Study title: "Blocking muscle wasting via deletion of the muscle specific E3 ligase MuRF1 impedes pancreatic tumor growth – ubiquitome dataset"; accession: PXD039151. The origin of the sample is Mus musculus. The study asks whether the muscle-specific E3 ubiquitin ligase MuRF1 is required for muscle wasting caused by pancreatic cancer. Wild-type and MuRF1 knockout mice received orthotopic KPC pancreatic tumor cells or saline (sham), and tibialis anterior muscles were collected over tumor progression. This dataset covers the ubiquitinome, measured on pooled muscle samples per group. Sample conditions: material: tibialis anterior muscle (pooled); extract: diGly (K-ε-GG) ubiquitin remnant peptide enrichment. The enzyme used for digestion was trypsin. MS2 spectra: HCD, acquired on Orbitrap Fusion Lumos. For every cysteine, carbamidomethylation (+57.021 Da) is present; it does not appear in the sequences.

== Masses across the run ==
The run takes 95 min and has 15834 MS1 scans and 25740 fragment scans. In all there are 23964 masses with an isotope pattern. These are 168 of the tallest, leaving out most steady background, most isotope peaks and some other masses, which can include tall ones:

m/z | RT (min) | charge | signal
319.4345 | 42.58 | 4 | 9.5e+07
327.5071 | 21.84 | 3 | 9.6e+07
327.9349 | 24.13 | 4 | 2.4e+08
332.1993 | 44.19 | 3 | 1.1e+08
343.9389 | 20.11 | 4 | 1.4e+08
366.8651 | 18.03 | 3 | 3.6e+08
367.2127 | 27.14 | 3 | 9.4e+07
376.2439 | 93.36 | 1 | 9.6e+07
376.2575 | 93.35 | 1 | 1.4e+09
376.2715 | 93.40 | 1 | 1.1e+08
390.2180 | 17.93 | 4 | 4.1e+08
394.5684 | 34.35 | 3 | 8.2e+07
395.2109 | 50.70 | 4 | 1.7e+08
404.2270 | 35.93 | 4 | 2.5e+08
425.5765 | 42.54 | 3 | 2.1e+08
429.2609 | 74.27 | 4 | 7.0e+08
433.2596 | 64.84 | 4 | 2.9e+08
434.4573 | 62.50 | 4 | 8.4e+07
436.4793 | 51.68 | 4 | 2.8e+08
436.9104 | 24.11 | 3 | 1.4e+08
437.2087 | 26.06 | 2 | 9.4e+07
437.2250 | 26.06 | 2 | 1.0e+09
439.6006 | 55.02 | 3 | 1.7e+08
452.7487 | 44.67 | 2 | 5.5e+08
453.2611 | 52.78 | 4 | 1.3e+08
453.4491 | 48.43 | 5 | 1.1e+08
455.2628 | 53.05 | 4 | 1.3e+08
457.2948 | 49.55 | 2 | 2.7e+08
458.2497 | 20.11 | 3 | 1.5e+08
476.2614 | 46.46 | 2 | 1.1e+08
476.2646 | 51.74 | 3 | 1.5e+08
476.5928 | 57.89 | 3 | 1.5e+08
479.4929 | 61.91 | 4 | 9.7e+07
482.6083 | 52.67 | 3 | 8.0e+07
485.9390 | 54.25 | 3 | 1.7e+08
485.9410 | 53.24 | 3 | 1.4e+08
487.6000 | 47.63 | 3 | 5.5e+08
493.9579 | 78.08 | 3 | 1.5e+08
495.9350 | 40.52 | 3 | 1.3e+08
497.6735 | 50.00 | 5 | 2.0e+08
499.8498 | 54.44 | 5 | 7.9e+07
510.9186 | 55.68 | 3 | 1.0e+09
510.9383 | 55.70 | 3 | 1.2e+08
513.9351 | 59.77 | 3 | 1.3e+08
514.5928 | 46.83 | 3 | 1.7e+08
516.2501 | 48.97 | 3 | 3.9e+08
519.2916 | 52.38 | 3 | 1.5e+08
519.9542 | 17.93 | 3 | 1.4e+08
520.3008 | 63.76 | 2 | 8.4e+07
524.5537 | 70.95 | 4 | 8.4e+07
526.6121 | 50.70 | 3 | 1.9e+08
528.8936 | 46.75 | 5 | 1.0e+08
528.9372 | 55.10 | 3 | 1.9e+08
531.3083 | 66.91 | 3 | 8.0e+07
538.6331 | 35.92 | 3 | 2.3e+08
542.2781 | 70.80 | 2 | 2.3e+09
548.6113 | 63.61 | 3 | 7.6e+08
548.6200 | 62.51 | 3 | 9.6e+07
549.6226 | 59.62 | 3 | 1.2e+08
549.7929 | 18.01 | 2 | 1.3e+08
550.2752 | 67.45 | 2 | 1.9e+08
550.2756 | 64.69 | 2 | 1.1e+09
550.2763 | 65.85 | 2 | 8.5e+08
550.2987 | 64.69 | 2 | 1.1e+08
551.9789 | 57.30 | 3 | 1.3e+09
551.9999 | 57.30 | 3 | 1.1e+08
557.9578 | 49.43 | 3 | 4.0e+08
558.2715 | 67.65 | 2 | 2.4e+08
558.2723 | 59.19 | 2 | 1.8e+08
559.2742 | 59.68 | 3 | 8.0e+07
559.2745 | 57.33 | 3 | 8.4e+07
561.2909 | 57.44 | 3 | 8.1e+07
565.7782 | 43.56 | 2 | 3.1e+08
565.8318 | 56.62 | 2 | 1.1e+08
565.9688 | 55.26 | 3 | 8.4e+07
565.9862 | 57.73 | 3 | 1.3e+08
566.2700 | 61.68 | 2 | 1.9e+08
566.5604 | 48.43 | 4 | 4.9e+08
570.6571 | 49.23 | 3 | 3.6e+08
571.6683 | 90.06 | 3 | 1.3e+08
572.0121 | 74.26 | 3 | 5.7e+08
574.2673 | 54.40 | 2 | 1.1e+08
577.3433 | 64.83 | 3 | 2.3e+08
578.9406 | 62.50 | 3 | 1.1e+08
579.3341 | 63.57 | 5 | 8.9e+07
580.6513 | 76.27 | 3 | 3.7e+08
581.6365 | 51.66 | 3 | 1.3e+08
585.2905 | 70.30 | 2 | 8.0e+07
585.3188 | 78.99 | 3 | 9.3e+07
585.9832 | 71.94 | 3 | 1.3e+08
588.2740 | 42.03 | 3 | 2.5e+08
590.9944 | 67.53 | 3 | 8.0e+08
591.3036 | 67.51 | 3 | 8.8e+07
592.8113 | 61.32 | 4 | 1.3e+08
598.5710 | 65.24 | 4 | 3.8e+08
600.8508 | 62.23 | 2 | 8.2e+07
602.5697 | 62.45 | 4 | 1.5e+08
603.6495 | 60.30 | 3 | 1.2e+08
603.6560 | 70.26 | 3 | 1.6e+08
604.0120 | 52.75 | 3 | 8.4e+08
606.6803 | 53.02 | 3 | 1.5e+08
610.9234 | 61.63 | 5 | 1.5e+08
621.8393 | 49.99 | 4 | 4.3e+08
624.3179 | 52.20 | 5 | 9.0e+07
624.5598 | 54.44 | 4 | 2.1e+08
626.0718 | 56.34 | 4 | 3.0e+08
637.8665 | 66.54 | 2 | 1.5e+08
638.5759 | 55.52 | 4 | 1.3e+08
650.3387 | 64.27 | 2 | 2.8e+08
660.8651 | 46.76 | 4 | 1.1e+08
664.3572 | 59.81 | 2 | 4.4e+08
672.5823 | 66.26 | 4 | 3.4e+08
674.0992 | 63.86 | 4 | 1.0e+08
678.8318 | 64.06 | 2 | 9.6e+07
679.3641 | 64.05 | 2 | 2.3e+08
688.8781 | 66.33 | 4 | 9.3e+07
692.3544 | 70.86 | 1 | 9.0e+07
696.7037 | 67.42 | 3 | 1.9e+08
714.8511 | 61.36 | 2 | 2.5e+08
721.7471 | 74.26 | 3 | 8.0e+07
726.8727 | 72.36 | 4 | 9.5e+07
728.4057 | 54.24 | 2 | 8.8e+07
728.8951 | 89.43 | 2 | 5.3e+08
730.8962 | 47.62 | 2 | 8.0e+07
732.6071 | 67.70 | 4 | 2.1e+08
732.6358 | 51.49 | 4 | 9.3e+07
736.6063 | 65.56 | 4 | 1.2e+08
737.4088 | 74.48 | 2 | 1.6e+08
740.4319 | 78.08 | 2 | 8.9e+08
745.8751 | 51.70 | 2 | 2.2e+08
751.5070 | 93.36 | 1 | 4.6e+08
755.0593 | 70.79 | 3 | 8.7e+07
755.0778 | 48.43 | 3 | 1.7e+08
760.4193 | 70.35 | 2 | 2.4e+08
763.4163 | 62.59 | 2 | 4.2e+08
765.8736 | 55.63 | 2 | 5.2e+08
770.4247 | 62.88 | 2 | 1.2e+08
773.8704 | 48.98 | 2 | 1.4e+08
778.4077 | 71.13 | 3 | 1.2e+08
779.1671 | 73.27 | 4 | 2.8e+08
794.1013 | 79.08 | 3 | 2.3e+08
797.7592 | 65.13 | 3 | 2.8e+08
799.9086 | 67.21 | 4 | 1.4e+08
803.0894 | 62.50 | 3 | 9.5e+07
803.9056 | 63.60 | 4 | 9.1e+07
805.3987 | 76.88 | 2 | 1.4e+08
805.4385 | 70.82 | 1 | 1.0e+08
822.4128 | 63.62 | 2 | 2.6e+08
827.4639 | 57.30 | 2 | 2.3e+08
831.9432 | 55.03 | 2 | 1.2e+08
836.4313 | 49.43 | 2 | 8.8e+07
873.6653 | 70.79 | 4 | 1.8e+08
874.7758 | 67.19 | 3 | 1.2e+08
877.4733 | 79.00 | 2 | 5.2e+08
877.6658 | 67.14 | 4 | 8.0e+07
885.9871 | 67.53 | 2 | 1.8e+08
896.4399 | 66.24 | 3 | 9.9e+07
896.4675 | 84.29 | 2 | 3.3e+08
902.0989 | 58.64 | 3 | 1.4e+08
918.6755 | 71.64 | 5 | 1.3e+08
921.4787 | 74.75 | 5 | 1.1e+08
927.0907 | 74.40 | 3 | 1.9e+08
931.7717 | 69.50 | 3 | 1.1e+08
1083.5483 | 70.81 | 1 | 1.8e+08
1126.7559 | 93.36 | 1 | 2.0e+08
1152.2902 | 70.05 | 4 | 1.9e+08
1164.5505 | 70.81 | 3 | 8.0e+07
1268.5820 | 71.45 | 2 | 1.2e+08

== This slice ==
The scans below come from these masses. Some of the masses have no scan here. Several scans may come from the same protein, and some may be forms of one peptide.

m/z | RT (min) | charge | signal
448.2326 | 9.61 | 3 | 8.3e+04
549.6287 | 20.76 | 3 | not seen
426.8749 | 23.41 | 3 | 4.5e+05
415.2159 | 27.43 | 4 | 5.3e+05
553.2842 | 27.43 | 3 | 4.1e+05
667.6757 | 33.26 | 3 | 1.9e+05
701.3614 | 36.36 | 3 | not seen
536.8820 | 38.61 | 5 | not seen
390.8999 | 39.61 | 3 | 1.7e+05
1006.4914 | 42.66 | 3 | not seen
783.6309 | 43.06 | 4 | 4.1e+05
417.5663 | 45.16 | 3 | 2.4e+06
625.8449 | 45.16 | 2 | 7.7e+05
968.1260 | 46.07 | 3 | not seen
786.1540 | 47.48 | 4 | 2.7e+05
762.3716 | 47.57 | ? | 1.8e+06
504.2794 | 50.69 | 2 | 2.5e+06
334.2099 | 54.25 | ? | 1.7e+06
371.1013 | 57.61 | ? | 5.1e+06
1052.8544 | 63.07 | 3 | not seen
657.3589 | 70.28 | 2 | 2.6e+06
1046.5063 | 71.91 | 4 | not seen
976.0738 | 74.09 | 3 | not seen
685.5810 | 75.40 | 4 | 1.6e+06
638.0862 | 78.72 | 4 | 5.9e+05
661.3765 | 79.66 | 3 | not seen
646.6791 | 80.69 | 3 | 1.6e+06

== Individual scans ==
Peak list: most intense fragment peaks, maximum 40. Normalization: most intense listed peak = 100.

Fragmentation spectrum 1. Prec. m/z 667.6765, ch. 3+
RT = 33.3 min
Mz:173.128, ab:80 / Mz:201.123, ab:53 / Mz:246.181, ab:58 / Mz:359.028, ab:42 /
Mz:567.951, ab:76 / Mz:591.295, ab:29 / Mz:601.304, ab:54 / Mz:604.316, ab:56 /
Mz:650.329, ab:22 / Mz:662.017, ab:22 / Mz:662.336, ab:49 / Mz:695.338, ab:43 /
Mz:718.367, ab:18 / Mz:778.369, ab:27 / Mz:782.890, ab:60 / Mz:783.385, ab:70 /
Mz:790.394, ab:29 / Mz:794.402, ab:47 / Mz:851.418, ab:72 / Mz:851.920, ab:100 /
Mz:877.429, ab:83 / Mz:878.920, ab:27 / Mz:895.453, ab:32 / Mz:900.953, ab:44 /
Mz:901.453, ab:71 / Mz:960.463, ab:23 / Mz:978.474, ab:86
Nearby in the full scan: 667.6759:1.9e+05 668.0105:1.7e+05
Fragment assignments: 246.181 [y2 +VK]; 591.295 [y5 +SEE]; 662.336 [y6 +A]; 790.394 [y7 +Q]; 877.429 [y8 +S]; 978.474 [y9 +T]; 604.316 [y11^2+ +TK]; 718.367 [y13^2+ +EV]; 782.890 [y14^2+ +E]; 851.418 [y15^2+ +H]; 567.951 [y15^3+]; 900.953 [y16^2+ +V]; 201.123 [b2 +SI]; 695.338 [b6]; 794.402 [b7 +V]; 895.453 [b8 +T]; 960.463 [y9-18]; 173.128 [a2]; 783.385 [y14^2+ isotope]; 851.920 [y15^2+ isotope]; 901.453 [y16^2+ isotope]
Putative peptide: SIVHEEVTKTSQASEEVK
Match probability: 0.99

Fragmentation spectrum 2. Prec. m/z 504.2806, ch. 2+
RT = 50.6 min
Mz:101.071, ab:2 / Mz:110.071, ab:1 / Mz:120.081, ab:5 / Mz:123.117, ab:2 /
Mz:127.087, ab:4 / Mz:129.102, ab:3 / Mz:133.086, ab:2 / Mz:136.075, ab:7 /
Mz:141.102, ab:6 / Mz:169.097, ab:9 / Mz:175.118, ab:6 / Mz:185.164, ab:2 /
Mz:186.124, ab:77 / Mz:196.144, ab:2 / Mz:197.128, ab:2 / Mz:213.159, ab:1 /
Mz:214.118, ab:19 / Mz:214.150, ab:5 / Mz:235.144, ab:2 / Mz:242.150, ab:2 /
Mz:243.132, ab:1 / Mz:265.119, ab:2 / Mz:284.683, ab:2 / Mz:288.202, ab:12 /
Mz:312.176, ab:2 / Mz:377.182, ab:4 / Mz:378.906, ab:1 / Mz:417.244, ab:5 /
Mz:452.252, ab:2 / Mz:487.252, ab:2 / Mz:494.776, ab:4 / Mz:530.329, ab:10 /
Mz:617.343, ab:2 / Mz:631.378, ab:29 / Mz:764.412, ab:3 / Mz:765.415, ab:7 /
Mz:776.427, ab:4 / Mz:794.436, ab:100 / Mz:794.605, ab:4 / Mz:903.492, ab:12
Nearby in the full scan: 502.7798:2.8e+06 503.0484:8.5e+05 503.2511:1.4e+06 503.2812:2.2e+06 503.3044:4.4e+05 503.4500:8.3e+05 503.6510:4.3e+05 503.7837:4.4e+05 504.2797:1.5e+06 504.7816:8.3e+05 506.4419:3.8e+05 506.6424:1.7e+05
Fragment assignments: 175.118 [y1 +R]; 288.202 [y2 +I]; 417.244 [y3 +E]; 530.329 [y4 +L]; 631.378 [y5 +T]; 794.436 [y6 +Y]; 214.118 [b2 +NV]; 377.182 [b3 +Y]; 776.427 [y6-18]; 186.124 [a2]; 243.132 [int(LE)]; 265.119 [int(YT)]; 136.075 [immonium Y]
Putative peptide: NVYTLEIR
Match probability: 0.99

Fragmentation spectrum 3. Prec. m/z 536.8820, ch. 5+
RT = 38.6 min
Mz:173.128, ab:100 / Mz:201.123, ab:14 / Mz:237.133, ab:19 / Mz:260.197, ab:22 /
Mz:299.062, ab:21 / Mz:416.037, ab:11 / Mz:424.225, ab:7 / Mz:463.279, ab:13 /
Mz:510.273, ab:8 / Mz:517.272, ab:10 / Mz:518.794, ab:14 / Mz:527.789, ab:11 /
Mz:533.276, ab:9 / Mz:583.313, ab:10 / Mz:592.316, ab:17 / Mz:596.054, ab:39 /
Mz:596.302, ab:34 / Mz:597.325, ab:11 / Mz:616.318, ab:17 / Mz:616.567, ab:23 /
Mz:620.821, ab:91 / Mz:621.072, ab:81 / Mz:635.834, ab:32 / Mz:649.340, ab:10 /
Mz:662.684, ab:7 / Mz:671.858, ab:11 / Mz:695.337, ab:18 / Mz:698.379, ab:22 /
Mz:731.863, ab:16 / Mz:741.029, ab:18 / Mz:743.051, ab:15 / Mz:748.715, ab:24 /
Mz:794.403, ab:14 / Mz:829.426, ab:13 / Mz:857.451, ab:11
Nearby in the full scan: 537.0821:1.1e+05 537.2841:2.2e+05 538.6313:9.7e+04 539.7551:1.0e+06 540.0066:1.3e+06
Against scan 1, the neutral mass is about 679.37 Da heavier. The peaks in common include scan 1's b2, b6 and b7.
Fragment assignments: 260.197 [y2 +IK]; 597.325 [y5 +HAE]; 698.379 [y6 +T]; 463.279 [y8^2+ +VK]; 527.789 [y9^2+ +E]; 592.316 [y10^2+ +E]; 635.834 [y11^2+ +S]; 424.225 [y11^3+]; 829.426 [y15^2+]; 662.684 [y18^3+ +VTK]; 748.715 [y20^3+ +EE]; 201.123 [b2 +SI]; 695.337 [b6]; 794.403 [b7 +V]; 741.029 [b20^3+]; 518.794 [y9-18^2+]; 583.313 [y10-18^2+]; 173.128 [a2]; 533.276 [p-18^5+]; 237.133 [int(VH)]
Putative peptide: SIVHEEVTKTSQASEEVKTHAEIK
Match probability: 0.99

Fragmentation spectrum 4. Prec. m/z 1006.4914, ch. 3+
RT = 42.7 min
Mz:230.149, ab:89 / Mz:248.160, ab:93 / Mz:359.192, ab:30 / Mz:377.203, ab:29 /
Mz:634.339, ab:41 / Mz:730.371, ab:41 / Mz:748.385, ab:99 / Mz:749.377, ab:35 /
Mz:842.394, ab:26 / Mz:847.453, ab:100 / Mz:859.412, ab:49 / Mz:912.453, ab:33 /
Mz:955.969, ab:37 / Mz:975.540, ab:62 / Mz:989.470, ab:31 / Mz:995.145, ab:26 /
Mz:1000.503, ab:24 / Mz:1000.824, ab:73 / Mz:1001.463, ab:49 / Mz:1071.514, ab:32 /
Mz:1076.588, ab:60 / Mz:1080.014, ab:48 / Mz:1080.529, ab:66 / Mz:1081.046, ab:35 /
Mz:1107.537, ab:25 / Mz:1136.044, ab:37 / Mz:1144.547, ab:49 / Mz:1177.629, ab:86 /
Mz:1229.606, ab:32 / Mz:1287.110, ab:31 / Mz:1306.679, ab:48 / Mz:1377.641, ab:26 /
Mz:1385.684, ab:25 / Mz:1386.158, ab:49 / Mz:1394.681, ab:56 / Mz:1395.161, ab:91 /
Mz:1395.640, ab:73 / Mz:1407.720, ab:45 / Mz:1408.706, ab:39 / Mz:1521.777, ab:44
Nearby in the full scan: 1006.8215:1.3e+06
Fragment assignments: 248.160 [y2 +TK]; 377.203 [y3 +E]; 634.339 [y6 +GSL]; 748.385 [y7 +N]; 847.453 [y8 +V]; 975.540 [y9 +K]; 1076.588 [y10 +T]; 1177.629 [y11 +T]; 1306.679 [y12 +E]; 1407.720 [y13 +T]; 1521.777 [y14 +N]; 912.453 [y18^2+]; 955.969 [y19^2+ +S]; 1080.014 [y21^2+ +FT]; 1144.547 [y22^2+ +E]; 1229.606 [y24^2+ +GL]; 1394.681 [y27^2+ +SEN]; 230.149 [b2 +TK]; 730.371 [b7]; 859.412 [b8 +E]; 1107.537 [b10 +FT]; 359.192 [y3-18]; 1071.514 [y21-17^2+]; 1136.044 [y22-17^2+]; 1386.158 [y27-17^2+]; 842.394 [b8-17]; 989.470 [b9-17]; 1000.503 [p-18^3+]; 1000.824 [p-17^3+]
Putative peptide: TKSENGLEFTSSGSANTETTKVNGSLETK
Match probability: 0.99

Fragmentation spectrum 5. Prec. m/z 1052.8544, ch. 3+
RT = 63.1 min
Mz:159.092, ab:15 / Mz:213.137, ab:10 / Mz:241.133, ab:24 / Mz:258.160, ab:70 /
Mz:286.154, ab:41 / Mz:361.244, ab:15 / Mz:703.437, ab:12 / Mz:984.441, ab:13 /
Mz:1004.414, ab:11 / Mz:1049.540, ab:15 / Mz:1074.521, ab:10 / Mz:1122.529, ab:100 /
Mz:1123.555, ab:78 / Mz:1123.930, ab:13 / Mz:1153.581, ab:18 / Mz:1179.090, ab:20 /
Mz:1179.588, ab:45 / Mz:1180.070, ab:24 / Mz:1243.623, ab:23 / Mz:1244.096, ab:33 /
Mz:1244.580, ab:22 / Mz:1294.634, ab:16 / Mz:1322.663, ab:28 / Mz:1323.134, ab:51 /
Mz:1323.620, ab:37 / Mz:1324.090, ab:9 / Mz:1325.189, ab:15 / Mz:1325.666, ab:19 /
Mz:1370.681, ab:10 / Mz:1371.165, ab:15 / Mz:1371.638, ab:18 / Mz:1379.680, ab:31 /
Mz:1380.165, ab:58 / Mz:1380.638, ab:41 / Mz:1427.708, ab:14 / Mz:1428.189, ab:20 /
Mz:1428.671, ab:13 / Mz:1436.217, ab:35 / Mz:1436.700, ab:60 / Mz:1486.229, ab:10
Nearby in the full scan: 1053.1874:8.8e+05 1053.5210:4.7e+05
Fragment assignments: 361.244 [y3 +TIK]; 703.437 [y6 +QTL]; 1049.540 [y10]; 1122.529 [y20^2+]; 1179.090 [y21^2+ +L]; 1243.623 [y22^2+ +E]; 1322.663 [y24^2+ +GT]; 1379.680 [y25^2+ +N]; 1436.217 [y26^2+ +L]; 286.154 [b2 +WV]; 1370.681 [y25-18^2+]; 1371.165 [y25-17^2+]; 1427.708 [y26-17^2+]; 1323.620 [b12-17]; 258.160 [a2]; 159.092 [immonium W]; 1179.588 [y21^2+ isotope]
Putative peptide: WVLNGTELPNSEEYRYGVSGSDQTLTIK
Match probability: 0.90

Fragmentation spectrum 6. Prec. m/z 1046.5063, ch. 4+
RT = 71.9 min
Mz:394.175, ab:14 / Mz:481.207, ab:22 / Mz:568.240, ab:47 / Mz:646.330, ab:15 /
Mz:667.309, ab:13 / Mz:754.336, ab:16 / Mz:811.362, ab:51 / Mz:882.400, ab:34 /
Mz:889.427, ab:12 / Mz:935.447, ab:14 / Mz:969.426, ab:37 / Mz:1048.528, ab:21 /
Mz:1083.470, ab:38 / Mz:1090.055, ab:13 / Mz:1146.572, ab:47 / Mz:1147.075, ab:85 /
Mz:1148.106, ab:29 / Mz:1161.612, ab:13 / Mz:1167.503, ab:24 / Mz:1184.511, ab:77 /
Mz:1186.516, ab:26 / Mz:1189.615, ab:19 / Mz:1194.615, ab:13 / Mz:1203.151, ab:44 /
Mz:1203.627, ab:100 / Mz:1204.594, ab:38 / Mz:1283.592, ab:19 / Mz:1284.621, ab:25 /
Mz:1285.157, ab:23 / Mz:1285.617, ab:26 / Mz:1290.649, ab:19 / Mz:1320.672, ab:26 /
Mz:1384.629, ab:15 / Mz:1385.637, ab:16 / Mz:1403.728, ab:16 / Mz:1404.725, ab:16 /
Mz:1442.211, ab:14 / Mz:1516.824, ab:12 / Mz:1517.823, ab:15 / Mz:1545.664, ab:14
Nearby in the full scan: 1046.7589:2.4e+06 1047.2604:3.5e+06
Fragment assignments: 394.175 [y3 +SCK]; 481.207 [y4 +S]; 568.240 [y5 +S]; 667.309 [y6 +V]; 754.336 [y7 +S]; 811.362 [y8 +G]; 882.400 [y9 +A]; 969.426 [y10 +S]; 1083.470 [y11 +N]; 1184.511 [y12 +T]; 1283.592 [y13 +V]; 1384.629 [y14 +T]; 935.447 [b8]; 1048.528 [b9 +I]; 1161.612 [b10 +L]; 1290.649 [b11 +E]; 1403.728 [b12 +I]; 1516.824 [b13 +L]; 1146.572 [b21^2+]; 1167.503 [y12-17]; 1194.615 [b22-17^2+]; 1442.211 [b26-17^2+]; 1147.075 [b21^2+ isotope]; 1385.637 [y14 isotope]; 1404.725 [b12 isotope]; 1517.823 [b13 isotope]
Putative peptide: LSSNKEEFILEILKTETSDGGLYACTVTNSAGSVSSSCK
Match probability: 0.99

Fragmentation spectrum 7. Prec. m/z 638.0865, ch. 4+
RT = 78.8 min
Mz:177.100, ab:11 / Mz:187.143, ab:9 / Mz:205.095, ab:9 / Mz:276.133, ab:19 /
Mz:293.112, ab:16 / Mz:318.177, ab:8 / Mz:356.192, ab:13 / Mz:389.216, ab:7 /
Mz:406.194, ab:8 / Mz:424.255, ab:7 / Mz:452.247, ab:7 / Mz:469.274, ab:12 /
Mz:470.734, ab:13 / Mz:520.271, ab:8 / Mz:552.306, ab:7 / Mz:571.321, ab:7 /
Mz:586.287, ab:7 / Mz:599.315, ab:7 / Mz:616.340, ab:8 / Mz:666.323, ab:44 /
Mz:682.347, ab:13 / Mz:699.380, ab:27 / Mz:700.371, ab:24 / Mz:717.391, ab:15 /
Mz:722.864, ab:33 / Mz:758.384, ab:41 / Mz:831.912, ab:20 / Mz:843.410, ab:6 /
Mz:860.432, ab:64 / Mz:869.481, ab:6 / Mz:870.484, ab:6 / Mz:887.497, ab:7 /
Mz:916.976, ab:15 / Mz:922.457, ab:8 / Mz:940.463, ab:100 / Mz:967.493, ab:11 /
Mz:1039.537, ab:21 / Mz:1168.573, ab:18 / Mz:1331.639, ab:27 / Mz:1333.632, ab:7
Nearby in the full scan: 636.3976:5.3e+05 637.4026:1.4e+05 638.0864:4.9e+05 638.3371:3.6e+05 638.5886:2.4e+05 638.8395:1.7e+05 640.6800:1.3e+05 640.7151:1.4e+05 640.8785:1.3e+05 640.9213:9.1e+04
Fragment assignments: 318.177 [y3 +GNK]; 843.410 [y7]; 940.463 [y8 +P]; 470.734 [y8^2+]; 1039.537 [y9 +V]; 520.271 [y9^2+]; 1168.573 [y10 +E]; 1331.639 [y11 +Y]; 666.323 [y11^2+]; 722.864 [y12^2+ +I]; 758.384 [y13^2+ +A]; 831.912 [y14^2+ +F]; 860.432 [y15^2+ +G]; 916.976 [y16^2+ +I]; 967.493 [y17^2+ +T]; 356.192 [b4]; 469.274 [b5 +L]; 616.340 [b6 +F]; 717.391 [b7 +T]; 887.497 [b9 +IG]; 922.457 [y8-18]; 452.247 [b5-17]; 599.315 [b6-17]; 699.380 [b7-18]; 700.371 [b7-17]; 869.481 [b9-18]; 177.100 [int(GF-28)]; 205.095 [int(GF)]; 276.133 [int(GFA)]; 293.112 [int(YE)]; 389.216 [int(IGFA)]; 406.194 [int(IYE)]; 870.484 [b9-18 isotope]
Putative peptide: LGANLFTIGFAIYEVPKEMHGNK
Match probability: 0.99

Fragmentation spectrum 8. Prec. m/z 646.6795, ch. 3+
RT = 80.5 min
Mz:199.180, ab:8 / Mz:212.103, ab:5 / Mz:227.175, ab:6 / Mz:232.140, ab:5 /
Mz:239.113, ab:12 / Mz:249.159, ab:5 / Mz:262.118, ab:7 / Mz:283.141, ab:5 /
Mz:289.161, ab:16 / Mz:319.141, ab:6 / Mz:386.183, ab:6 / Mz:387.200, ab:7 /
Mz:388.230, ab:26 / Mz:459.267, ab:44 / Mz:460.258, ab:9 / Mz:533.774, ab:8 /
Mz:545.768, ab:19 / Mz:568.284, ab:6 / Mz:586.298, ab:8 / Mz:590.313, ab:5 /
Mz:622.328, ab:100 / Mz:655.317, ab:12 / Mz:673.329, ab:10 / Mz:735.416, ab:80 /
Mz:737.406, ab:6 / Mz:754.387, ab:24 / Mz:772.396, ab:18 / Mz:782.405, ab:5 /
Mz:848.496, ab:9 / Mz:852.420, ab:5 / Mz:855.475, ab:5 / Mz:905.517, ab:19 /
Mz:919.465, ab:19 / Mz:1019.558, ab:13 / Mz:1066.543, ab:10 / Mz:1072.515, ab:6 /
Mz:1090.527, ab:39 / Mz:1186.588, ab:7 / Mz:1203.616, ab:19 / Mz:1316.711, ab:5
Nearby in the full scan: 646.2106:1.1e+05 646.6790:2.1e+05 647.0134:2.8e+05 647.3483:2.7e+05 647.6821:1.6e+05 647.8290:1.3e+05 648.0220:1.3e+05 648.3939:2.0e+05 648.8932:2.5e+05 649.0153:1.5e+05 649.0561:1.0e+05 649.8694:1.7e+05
Fragment assignments: 232.140 [y2 +GR]; 289.161 [y3 +G]; 388.230 [y4 +V]; 459.267 [y5 +A]; 622.328 [y6 +Y]; 735.416 [y7 +L]; 848.496 [y8 +L]; 905.517 [y9 +G]; 1019.558 [y10 +N]; 239.113 [b2 +TH]; 386.183 [b3 +F]; 586.298 [b5 +SL]; 673.329 [b6 +S]; 772.396 [b7 +V]; 919.465 [b8 +F]; 1090.527 [b10 +NG]; 545.768 [b10^2+]; 1203.616 [b11 +L]; 1316.711 [b12 +L]; 568.284 [b5-18]; 655.317 [b6-18]; 754.387 [b7-18]; 1072.515 [b10-18]; 1186.588 [b11-17]; 199.180 [int(LL-28)]; 227.175 [int(LL)]; 262.118 [int(FN)]; 319.141 [int(FNG)]
Putative peptide: THFSLSVFNGLLYAVGGR
Match probability: 0.99

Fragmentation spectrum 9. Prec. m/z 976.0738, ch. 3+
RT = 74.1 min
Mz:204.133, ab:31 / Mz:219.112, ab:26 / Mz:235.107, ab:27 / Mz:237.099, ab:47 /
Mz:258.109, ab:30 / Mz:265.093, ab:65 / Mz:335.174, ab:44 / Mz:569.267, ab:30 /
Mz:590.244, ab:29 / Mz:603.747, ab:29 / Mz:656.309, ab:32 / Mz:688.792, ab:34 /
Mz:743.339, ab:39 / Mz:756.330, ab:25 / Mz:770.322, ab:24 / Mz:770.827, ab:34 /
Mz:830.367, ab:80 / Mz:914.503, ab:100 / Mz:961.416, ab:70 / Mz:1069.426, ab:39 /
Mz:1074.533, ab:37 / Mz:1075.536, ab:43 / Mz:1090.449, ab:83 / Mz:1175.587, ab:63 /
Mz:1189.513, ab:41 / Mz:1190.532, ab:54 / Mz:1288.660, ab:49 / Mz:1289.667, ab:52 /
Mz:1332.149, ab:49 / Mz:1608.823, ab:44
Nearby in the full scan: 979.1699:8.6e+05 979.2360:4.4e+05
Fragment assignments: 204.133 [y2 +GK]; 335.174 [y3 +M]; 569.267 [y5 +SF]; 656.309 [y6 +S]; 743.339 [y7 +S]; 830.367 [y8 +S]; 961.416 [y9 +M]; 1090.449 [y10 +E]; 1189.513 [y11 +V]; 219.112 [b2 +FA]
Putative peptide: FASMSAQSMSSMQESFVEMSSSSFMGK
Match probability: 0.90
Probable second peptide in the scan: AGHPFMWNEHLGYVLTCPSNLGTGLR, charge 3, m/z 976.47; its peaks: 914.503 [y9]; 1074.533 [y10]; 1175.587 [y11]; 1288.660 [y12]

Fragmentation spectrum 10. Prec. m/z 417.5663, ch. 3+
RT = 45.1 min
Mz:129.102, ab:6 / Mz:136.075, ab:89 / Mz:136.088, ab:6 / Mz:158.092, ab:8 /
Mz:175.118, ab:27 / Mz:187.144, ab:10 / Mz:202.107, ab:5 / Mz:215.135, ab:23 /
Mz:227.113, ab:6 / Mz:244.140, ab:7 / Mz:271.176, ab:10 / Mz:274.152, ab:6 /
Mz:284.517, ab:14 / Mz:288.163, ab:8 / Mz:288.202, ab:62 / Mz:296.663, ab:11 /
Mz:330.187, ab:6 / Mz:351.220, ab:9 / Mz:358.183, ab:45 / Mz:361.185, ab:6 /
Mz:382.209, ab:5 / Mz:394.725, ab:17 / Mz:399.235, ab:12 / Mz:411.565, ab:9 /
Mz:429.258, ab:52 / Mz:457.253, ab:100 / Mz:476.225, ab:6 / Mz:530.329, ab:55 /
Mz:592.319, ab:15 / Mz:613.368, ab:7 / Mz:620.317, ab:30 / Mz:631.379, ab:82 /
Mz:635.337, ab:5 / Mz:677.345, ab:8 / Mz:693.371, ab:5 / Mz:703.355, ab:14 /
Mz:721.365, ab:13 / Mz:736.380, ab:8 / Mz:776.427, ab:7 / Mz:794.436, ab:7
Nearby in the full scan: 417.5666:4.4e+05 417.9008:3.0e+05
Against scan 2, this peptide measures about 243.13 Da heavier. The peaks in common include scan 2's y1, y2, y4, y5 and y6. Moved by the same mass: scan 2's b2 to 457.253 (b4 here), b3 to 620.317 (b5 here).
Fragment assignments: 175.118 [y1 +R]; 288.202 [y2 +I]; 530.329 [y4 +LE]; 631.379 [y5 +T]; 794.436 [y6 +Y]; 244.140 [b2 +SR]; 358.183 [b3 +N]; 457.253 [b4 +V]; 620.317 [b5 +Y]; 721.365 [b6 +T]; 361.185 [b6^2+]; 158.092 [y1-17]; 271.176 [y2-17]; 399.235 [y3-18]; 613.368 [y5-18]; 776.427 [y6-18]; 227.113 [b2-17]; 703.355 [b6-18]; 330.187 [a3]; 429.258 [a4]; 592.319 [a5]; 693.371 [a6]; 411.565 [p-18^3+]; 136.075 [immonium Y]
Putative peptide: SRNVYTLEIR
Match probability: 0.99

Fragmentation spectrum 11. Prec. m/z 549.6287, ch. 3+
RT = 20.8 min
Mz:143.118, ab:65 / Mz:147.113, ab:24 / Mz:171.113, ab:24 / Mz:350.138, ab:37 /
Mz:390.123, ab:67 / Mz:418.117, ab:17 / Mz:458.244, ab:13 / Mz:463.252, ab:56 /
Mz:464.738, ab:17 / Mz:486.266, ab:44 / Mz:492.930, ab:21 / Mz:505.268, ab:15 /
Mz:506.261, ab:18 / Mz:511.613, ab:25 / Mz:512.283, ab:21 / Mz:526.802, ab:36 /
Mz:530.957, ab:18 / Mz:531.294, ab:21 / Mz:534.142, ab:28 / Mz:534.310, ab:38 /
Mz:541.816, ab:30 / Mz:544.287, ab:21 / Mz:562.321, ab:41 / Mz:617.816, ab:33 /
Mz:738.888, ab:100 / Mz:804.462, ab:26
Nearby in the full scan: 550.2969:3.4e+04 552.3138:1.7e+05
Fragment assignments: 147.113 [y1 +K]; 463.252 [y4 +STQ]; 562.321 [y5 +V]; 804.462 [y6 +K(gg)]; 738.888 [y12^2+]; 492.930 [y12^3+]; 171.113 [b2 +AV]; 458.244 [y7-17^2+]; 143.118 [a2]
Putative peptide: AVKDTEAQK(gg)VSTQK
Match probability: 0.60
Also possible: AVK(gg)DTEAQKVSTQK - 0.30
Localization is not certain.

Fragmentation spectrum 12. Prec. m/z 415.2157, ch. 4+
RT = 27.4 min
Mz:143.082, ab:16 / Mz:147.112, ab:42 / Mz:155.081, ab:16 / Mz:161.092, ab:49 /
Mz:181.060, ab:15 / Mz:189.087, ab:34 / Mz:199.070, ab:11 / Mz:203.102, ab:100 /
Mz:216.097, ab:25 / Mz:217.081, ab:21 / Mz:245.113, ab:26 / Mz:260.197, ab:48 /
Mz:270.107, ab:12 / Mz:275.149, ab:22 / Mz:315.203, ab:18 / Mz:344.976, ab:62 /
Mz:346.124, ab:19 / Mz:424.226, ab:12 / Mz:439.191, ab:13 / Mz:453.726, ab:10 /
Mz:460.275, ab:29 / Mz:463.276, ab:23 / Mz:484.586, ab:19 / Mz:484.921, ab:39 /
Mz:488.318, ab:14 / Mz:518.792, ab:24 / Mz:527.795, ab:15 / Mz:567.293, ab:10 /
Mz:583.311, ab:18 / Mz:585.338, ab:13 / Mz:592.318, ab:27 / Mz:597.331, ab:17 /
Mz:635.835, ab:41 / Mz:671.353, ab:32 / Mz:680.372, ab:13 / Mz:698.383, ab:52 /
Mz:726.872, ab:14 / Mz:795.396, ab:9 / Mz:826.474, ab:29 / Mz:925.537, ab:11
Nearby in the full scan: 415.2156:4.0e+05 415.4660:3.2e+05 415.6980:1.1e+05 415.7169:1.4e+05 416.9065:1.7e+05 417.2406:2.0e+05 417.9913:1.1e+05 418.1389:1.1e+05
Relative to scan 3, this peptide measures about 1022.54 Da lighter. Shared peaks include that scan's y2, y5, y6, y8^2+, y9^2+, y10^2+, y11^2+ and y11^3+.
Fragment assignments: 147.112 [y1 +K]; 260.197 [y2 +I]; 460.275 [y4 +AE]; 597.331 [y5 +H]; 698.383 [y6 +T]; 826.474 [y7 +K]; 925.537 [y8 +V]; 463.276 [y8^2+]; 527.795 [y9^2+ +E]; 592.318 [y10^2+ +E]; 635.835 [y11^2+ +S]; 424.226 [y11^3+]; 671.353 [y12^2+ +A]; 189.087 [b2 +TS]; 680.372 [y6-18]; 518.792 [y9-18^2+]; 583.311 [y10-18^2+]; 726.872 [y13-17^2+]; 161.092 [a2]; 199.070 [int(SE-18)]; 216.097 [int(SQ)]; 217.081 [int(SE)]; 346.124 [int(SEE)]; 439.191 [int(THAE)]
Putative peptide: TSQASEEVKTHAEIK
Match probability: 0.99

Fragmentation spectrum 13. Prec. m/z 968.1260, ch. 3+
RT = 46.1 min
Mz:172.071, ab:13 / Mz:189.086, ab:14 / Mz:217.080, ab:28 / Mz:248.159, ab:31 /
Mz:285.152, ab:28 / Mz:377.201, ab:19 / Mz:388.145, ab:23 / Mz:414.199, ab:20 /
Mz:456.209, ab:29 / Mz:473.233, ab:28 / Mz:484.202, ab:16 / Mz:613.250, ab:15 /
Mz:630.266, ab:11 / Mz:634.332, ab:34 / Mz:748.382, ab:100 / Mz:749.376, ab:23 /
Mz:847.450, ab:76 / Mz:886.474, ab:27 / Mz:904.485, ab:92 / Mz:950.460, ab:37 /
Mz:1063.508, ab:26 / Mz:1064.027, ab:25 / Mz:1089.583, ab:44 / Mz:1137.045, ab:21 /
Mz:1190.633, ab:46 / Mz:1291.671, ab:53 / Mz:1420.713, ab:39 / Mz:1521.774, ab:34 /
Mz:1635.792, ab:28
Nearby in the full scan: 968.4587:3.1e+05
Against scan 4, the neutral mass is about 115.10 Da lighter. Shared peaks include that scan's y2, y3, y6, y7 and y8.
Fragment assignments: 248.159 [y2 +TK]; 377.201 [y3 +E]; 634.332 [y6 +GSL]; 748.382 [y7 +N]; 847.450 [y8 +V]; 1089.583 [y9 +K(gg)]; 1190.633 [y10 +T]; 1291.671 [y11 +T]; 1420.713 [y12 +E]; 1521.774 [y13 +T]; 1635.792 [y14 +N]; 1063.508 [y20^2+]; 1137.045 [y21^2+ +F]; 217.080 [b2 +SE]; 388.145 [b4 +NG]; 630.266 [b6 +LE]; 484.202 [b5-17]; 613.250 [b6-17]; 189.086 [a2]; 172.071 [int(NG)]; 285.152 [int(NGL)]; 414.199 [int(ENGL)]
Putative peptide: SENGLEFTSSGSANTETTK(gg)VNGSLETK
Match probability: 0.99

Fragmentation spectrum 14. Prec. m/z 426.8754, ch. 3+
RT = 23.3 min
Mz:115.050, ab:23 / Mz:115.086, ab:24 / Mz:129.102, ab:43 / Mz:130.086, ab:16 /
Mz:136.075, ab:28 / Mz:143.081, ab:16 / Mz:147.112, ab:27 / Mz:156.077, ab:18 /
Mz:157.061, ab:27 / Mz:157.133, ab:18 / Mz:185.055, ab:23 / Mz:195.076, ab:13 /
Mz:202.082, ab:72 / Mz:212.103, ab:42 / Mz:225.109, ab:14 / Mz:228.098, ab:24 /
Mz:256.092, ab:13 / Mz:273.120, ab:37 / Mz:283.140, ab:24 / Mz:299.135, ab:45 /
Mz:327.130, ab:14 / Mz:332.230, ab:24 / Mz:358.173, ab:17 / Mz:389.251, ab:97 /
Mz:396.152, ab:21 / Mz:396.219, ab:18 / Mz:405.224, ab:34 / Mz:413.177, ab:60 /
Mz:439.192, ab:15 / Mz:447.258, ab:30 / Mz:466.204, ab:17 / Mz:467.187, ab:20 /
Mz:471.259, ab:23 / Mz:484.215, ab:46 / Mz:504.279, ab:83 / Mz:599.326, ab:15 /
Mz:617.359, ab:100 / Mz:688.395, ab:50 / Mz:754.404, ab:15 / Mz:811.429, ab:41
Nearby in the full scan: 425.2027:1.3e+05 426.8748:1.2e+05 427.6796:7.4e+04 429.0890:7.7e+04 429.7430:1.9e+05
Fragment assignments: no assignments
Putative peptide: no confident match

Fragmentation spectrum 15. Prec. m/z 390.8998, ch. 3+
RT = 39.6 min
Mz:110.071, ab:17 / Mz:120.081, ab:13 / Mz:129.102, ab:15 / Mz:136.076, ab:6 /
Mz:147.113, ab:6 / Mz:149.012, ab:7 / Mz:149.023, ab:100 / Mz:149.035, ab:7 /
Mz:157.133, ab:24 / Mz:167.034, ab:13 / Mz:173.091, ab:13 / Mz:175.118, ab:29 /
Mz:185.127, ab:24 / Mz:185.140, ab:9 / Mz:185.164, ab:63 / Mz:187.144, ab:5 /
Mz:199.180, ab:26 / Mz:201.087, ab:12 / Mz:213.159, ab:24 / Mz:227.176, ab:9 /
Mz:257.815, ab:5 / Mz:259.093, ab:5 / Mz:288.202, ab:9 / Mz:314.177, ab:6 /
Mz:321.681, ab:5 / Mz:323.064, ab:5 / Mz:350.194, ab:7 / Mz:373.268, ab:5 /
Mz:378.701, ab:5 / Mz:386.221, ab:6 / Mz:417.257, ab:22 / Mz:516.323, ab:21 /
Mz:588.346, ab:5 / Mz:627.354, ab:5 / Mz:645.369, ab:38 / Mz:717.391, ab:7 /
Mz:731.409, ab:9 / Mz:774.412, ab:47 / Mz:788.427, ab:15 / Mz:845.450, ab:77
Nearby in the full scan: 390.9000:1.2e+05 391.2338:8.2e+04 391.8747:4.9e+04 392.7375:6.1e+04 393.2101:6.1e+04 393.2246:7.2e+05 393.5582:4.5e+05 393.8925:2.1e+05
Fragment assignments: 175.118 [y1 +R]; 417.257 [y2 +K(gg)]; 516.323 [y3 +V]; 645.369 [y4 +E]; 774.412 [y5 +E]; 845.450 [y6 +A]; 213.159 [b2 +VL]; 627.354 [y4-18]; 314.177 [y4-18^2+]; 378.701 [y5-18^2+]; 185.164 [a2]; 157.133 [int(IA-28)]; 173.091 [int(AE-28)]; 185.127 [int(IA)]; 199.180 [int(LI-28)]; 201.087 [int(AE)]; 227.176 [int(LI)]; 259.093 [int(EE)]
Putative peptide: VLIAEEVK(gg)R
Match probability: 0.99

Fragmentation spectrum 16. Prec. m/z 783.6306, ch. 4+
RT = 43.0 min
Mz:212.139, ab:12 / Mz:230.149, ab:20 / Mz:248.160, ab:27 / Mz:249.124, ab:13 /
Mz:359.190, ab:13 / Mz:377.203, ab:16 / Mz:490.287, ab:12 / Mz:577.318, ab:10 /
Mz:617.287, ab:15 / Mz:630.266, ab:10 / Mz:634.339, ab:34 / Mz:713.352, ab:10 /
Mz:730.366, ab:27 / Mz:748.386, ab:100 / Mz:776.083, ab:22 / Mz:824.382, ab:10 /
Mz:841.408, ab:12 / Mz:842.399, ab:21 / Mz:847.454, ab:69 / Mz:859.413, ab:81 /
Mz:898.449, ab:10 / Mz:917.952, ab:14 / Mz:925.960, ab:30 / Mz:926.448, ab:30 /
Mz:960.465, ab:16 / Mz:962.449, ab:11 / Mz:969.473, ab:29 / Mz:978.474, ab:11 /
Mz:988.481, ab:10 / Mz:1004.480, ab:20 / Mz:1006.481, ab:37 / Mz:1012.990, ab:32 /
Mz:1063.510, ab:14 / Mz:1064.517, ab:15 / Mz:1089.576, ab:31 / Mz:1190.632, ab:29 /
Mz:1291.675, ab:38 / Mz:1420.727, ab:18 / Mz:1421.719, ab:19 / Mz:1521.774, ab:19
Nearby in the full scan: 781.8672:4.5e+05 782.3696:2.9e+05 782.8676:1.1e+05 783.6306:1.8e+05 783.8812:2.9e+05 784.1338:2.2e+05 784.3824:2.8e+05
Compared with scan 4, the neutral mass is about 114.04 Da heavier. Shared peaks include scan 4's b2, b7, b8, y2, y3, y6, y7 and y8. Shifted by that mass: that scan's y9 to 1089.576, y10 to 1190.632, y11 to 1291.675, y12 to 1420.727, y13 to 1521.774.
Fragment assignments: 248.160 [y2 +TK]; 377.203 [y3 +E]; 490.287 [y4 +L]; 577.318 [y5 +S]; 634.339 [y6 +G]; 748.386 [y7 +N]; 847.454 [y8 +V]; 1089.576 [y9 +K(gg)]; 1190.632 [y10 +T]; 1291.675 [y11 +T]; 1420.727 [y12 +E]; 1521.774 [y13 +T]; 925.960 [y17^2+]; 969.473 [y18^2+ +S]; 1012.990 [y19^2+ +S]; 1063.510 [y20^2+ +T]; 230.149 [b2 +TK]; 617.287 [b6]; 730.366 [b7 +L]; 859.413 [b8 +E]; 1006.481 [b9 +F]; 359.190 [y3-18]; 960.465 [y18-18^2+]; 1004.480 [y19-17^2+]; 212.139 [b2-18]; 713.352 [b7-17]; 841.408 [b8-18]; 988.481 [b9-18]; 249.124 [int(FT)]; 1421.719 [y12 isotope]
Putative peptide: TKSENGLEFTSSGSANTETTK(gg)VNGSLETK
Match probability: 0.99

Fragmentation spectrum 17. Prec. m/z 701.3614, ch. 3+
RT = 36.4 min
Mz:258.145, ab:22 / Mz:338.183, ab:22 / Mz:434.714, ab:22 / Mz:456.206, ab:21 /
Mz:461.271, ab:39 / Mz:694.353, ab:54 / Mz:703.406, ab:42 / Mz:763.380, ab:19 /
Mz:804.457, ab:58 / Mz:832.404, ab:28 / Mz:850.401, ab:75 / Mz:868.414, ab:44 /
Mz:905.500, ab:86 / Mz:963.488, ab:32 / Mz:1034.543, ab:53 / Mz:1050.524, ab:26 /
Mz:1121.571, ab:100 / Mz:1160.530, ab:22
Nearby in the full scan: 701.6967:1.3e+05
Fragment assignments: 461.271 [y4]; 703.406 [y5 +K(gg)]; 804.457 [y6 +T]; 905.500 [y7 +T]; 1034.543 [y8 +E]; 1121.571 [y9 +S]; 338.183 [b3 +SIH]; 694.353 [b6 +EQV]; 868.414 [b8 +SS]; 434.714 [b8^2+]; 258.145 [y2-17]; 763.380 [b7-18]; 850.401 [b8-18]; 963.488 [b9-18]; 1050.524 [b10-18]
Putative peptide: SIHEQVSSISETTK(gg)SVQK
Match probability: 0.99

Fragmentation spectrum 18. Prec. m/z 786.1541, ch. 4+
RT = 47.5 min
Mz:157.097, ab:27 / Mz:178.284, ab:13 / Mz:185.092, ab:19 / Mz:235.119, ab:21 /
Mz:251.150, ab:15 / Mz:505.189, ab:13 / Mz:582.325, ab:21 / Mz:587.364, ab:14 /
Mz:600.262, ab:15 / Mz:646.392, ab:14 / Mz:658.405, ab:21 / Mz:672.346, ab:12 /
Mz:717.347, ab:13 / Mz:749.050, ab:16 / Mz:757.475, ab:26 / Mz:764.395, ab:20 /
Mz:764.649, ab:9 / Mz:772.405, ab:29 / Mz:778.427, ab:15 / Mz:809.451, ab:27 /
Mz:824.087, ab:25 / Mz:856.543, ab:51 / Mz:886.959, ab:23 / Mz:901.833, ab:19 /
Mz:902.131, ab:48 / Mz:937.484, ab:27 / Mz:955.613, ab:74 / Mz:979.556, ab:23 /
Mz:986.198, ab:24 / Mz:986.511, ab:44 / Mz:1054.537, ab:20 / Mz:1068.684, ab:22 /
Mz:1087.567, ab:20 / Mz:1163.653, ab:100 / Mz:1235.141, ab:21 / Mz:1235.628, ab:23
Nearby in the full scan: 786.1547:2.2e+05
Fragment assignments: 646.392 [y6]; 809.451 [y7 +Y]; 979.556 [y9 +GI]; 1163.653 [y11 +PS]; 582.325 [y11^2+]; 886.959 [y18^2+]; 937.484 [y19^2+ +T]; 1235.141 [y24^2+]; 185.092 [b2 +SP]; 672.346 [b7]; 157.097 [a2]
Putative peptide: SPGPVPHPAQGK(gg)TTEAGGGHPSGIYSAIISR via the M+1 peak
Match probability: 0.90

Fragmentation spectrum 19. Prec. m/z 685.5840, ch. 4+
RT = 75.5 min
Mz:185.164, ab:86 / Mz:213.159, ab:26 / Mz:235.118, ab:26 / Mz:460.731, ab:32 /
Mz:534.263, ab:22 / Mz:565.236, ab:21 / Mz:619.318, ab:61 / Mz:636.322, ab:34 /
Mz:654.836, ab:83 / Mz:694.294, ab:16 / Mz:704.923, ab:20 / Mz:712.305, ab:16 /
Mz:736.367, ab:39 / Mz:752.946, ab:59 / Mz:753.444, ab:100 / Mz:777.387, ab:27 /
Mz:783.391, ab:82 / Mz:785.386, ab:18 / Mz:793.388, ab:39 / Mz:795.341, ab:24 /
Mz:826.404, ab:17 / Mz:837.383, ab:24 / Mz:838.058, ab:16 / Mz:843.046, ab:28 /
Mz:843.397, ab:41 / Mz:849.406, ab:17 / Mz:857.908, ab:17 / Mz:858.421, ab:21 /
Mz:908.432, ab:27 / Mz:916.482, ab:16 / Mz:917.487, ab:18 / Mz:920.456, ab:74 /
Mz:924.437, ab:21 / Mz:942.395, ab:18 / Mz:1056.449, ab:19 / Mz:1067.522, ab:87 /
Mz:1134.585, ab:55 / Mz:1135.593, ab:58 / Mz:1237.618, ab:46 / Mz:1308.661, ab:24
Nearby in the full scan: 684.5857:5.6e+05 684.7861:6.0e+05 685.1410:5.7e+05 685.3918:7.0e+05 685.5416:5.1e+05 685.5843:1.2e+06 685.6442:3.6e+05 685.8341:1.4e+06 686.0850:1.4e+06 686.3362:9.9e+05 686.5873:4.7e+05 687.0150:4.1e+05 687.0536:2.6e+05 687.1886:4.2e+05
Fragment assignments: 636.322 [y4]; 783.391 [y5 +F]; 920.456 [y6 +H]; 460.731 [y6^2+]; 1067.522 [y7 +F]; 534.263 [y7^2+]; 1237.618 [y9 +GI]; 619.318 [y9^2+]; 1308.661 [y10 +A]; 654.836 [y10^2+]; 736.367 [y11^2+ +Y]; 793.388 [y12^2+ +N]; 857.908 [y13^2+ +E]; 908.432 [y14^2+ +T]; 213.159 [b2 +VI]; 777.387 [b7]; 185.164 [a2]; 235.118 [int(PH)]; 565.236 [int(PHDQS)]; 712.305 [int(PHDQSF)]
Putative peptide: VIPHDQSFTENYAGIFHFQFWR
Match probability: 0.99

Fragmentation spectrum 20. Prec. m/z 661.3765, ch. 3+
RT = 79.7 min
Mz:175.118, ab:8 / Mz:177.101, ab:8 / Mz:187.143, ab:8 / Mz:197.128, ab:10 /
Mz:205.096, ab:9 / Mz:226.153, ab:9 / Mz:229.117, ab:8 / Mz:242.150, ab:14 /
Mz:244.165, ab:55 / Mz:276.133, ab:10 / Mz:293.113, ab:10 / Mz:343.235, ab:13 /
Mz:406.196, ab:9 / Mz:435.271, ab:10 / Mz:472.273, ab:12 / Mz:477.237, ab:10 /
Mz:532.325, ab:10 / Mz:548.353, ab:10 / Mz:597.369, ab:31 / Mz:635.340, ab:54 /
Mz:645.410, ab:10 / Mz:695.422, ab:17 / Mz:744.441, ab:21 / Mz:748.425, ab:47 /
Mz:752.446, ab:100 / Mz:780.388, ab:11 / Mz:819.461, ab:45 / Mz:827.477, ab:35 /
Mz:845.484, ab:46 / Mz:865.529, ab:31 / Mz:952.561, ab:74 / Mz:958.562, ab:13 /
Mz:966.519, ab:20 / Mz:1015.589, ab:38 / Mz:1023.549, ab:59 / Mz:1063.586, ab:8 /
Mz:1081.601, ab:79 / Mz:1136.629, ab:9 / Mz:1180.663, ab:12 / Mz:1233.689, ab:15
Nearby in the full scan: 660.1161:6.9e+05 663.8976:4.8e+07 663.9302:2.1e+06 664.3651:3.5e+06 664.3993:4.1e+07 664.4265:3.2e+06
Fragment assignments: 244.165 [y2 +PK]; 343.235 [y3 +V]; 472.273 [y4 +E]; 635.340 [y5 +Y]; 748.425 [y6 +I]; 819.461 [y7 +A]; 966.519 [y8 +F]; 1023.549 [y9 +G]; 1136.629 [y10 +I]; 597.369 [b6]; 744.441 [b7 +F]; 845.484 [b8 +T]; 958.562 [b9 +I]; 1015.589 [b10 +G]; 1233.689 [b12 +FA]; 226.153 [y2-18]; 827.477 [b8-18]; 177.101 [int(GF-28)]; 197.128 [int(VP)]; 205.096 [int(GF)]; 229.117 [int(EV)]; 242.150 [int(LGA)]; 276.133 [int(GFA)]; 293.113 [int(YE)]; 406.196 [int(IYE)]
Putative peptide: KLGANLFTIGFAIYEVPK via the M+1 peak
Match probability: 0.99

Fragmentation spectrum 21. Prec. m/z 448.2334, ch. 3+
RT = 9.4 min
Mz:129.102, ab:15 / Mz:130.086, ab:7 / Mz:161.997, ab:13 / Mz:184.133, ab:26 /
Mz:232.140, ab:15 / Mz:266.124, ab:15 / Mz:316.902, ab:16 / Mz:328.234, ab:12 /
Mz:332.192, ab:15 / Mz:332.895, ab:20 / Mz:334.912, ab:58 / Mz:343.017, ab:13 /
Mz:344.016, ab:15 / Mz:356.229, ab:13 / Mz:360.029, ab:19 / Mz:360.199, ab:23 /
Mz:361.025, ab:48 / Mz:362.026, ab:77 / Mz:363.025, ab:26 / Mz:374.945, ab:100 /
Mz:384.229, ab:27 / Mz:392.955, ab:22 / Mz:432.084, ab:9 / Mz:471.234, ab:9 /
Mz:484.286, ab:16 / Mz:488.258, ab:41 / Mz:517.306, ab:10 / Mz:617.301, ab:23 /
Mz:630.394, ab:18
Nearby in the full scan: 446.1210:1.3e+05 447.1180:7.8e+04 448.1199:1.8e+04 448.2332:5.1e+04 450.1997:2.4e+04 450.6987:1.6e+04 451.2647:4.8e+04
Fragment assignments: 232.140 [y2 +GR]; 360.199 [y3 +Q]; 488.258 [y4 +Q]; 617.301 [y5 +E]; 356.229 [b2 +K(gg)I]; 484.286 [b3 +Q]; 471.234 [y4-17]; 328.234 [a2]
Putative peptide: K(gg)IQNQEQQGR
Match probability: 0.99

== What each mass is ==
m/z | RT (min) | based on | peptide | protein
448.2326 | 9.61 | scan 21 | K(gg)IQNQEQQGR | Ttn
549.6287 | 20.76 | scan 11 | AVKDTEAQK(gg)VSTQK (site uncertain) | Ttn
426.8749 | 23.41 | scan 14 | no label | -
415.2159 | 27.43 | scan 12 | TSQASEEVKTHAEIK | Ttn
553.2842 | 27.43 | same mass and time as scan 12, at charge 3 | TSQASEEVKTHAEIK | Ttn
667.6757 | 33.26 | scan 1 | SIVHEEVTKTSQASEEVK | Ttn
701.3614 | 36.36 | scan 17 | SIHEQVSSISETTK(gg)SVQK | Ttn
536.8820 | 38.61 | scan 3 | SIVHEEVTKTSQASEEVKTHAEIK | Ttn
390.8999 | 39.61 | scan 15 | VLIAEEVK(gg)R | Ttn
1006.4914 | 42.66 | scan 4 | TKSENGLEFTSSGSANTETTKVNGSLETK | Vdac1
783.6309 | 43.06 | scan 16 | TKSENGLEFTSSGSANTETTK(gg)VNGSLETK | Vdac1
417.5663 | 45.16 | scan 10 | SRNVYTLEIR | Ttn
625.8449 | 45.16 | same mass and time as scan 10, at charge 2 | SRNVYTLEIR | Ttn
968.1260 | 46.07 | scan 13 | SENGLEFTSSGSANTETTK(gg)VNGSLETK | Vdac1
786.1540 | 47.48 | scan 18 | SPGPVPHPAQGK(gg)TTEAGGGHPSGIYSAIISR via the M+1 peak | Capn3
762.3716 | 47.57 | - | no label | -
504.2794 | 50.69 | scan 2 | NVYTLEIR | Ttn
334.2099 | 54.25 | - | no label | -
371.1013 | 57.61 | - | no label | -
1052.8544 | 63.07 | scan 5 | WVLNGTELPNSEEYRYGVSGSDQTLTIK | Ttn
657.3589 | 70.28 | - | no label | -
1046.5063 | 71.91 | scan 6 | LSSNKEEFILEILKTETSDGGLYACTVTNSAGSVSSSCK | Ttn
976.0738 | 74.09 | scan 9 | FASMSAQSMSSMQESFVEMSSSSFMGK | Ttn
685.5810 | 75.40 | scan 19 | VIPHDQSFTENYAGIFHFQFWR | Capn3
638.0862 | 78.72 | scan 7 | LGANLFTIGFAIYEVPKEMHGNK | Capn3
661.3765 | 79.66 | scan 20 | KLGANLFTIGFAIYEVPK via the M+1 peak | Capn3
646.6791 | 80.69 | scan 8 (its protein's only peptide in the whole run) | THFSLSVFNGLLYAVGGR | Klhl31 (rests on one peptide)

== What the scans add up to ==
- Scans 1, 2, 3, 5, 6, 9, 10, 11, 12, 15, 17 and 21: 12 peptides of Titin (Ttn, A2ASS6). These scans cover residues 34602-34619, 34689-34727, 34732-34745, 34791-34799, 34808-34831, 34859-34886, 34974-34983, 35069-35095 and 35157-35166 of its 35213 residues.
- Scans 4, 13 and 16: 2 peptides of Non-selective voltage-gated ion channel VDAC1 (Vdac1, Q60932). These scans cover residues 46-74 of its 296 residues.
- Scans 7, 18, 19 and 20: 4 peptides of Calpain-3 (Capn3, Q64691). These scans cover residues 19-49, 148-169 and 494-517 of its 821 residues.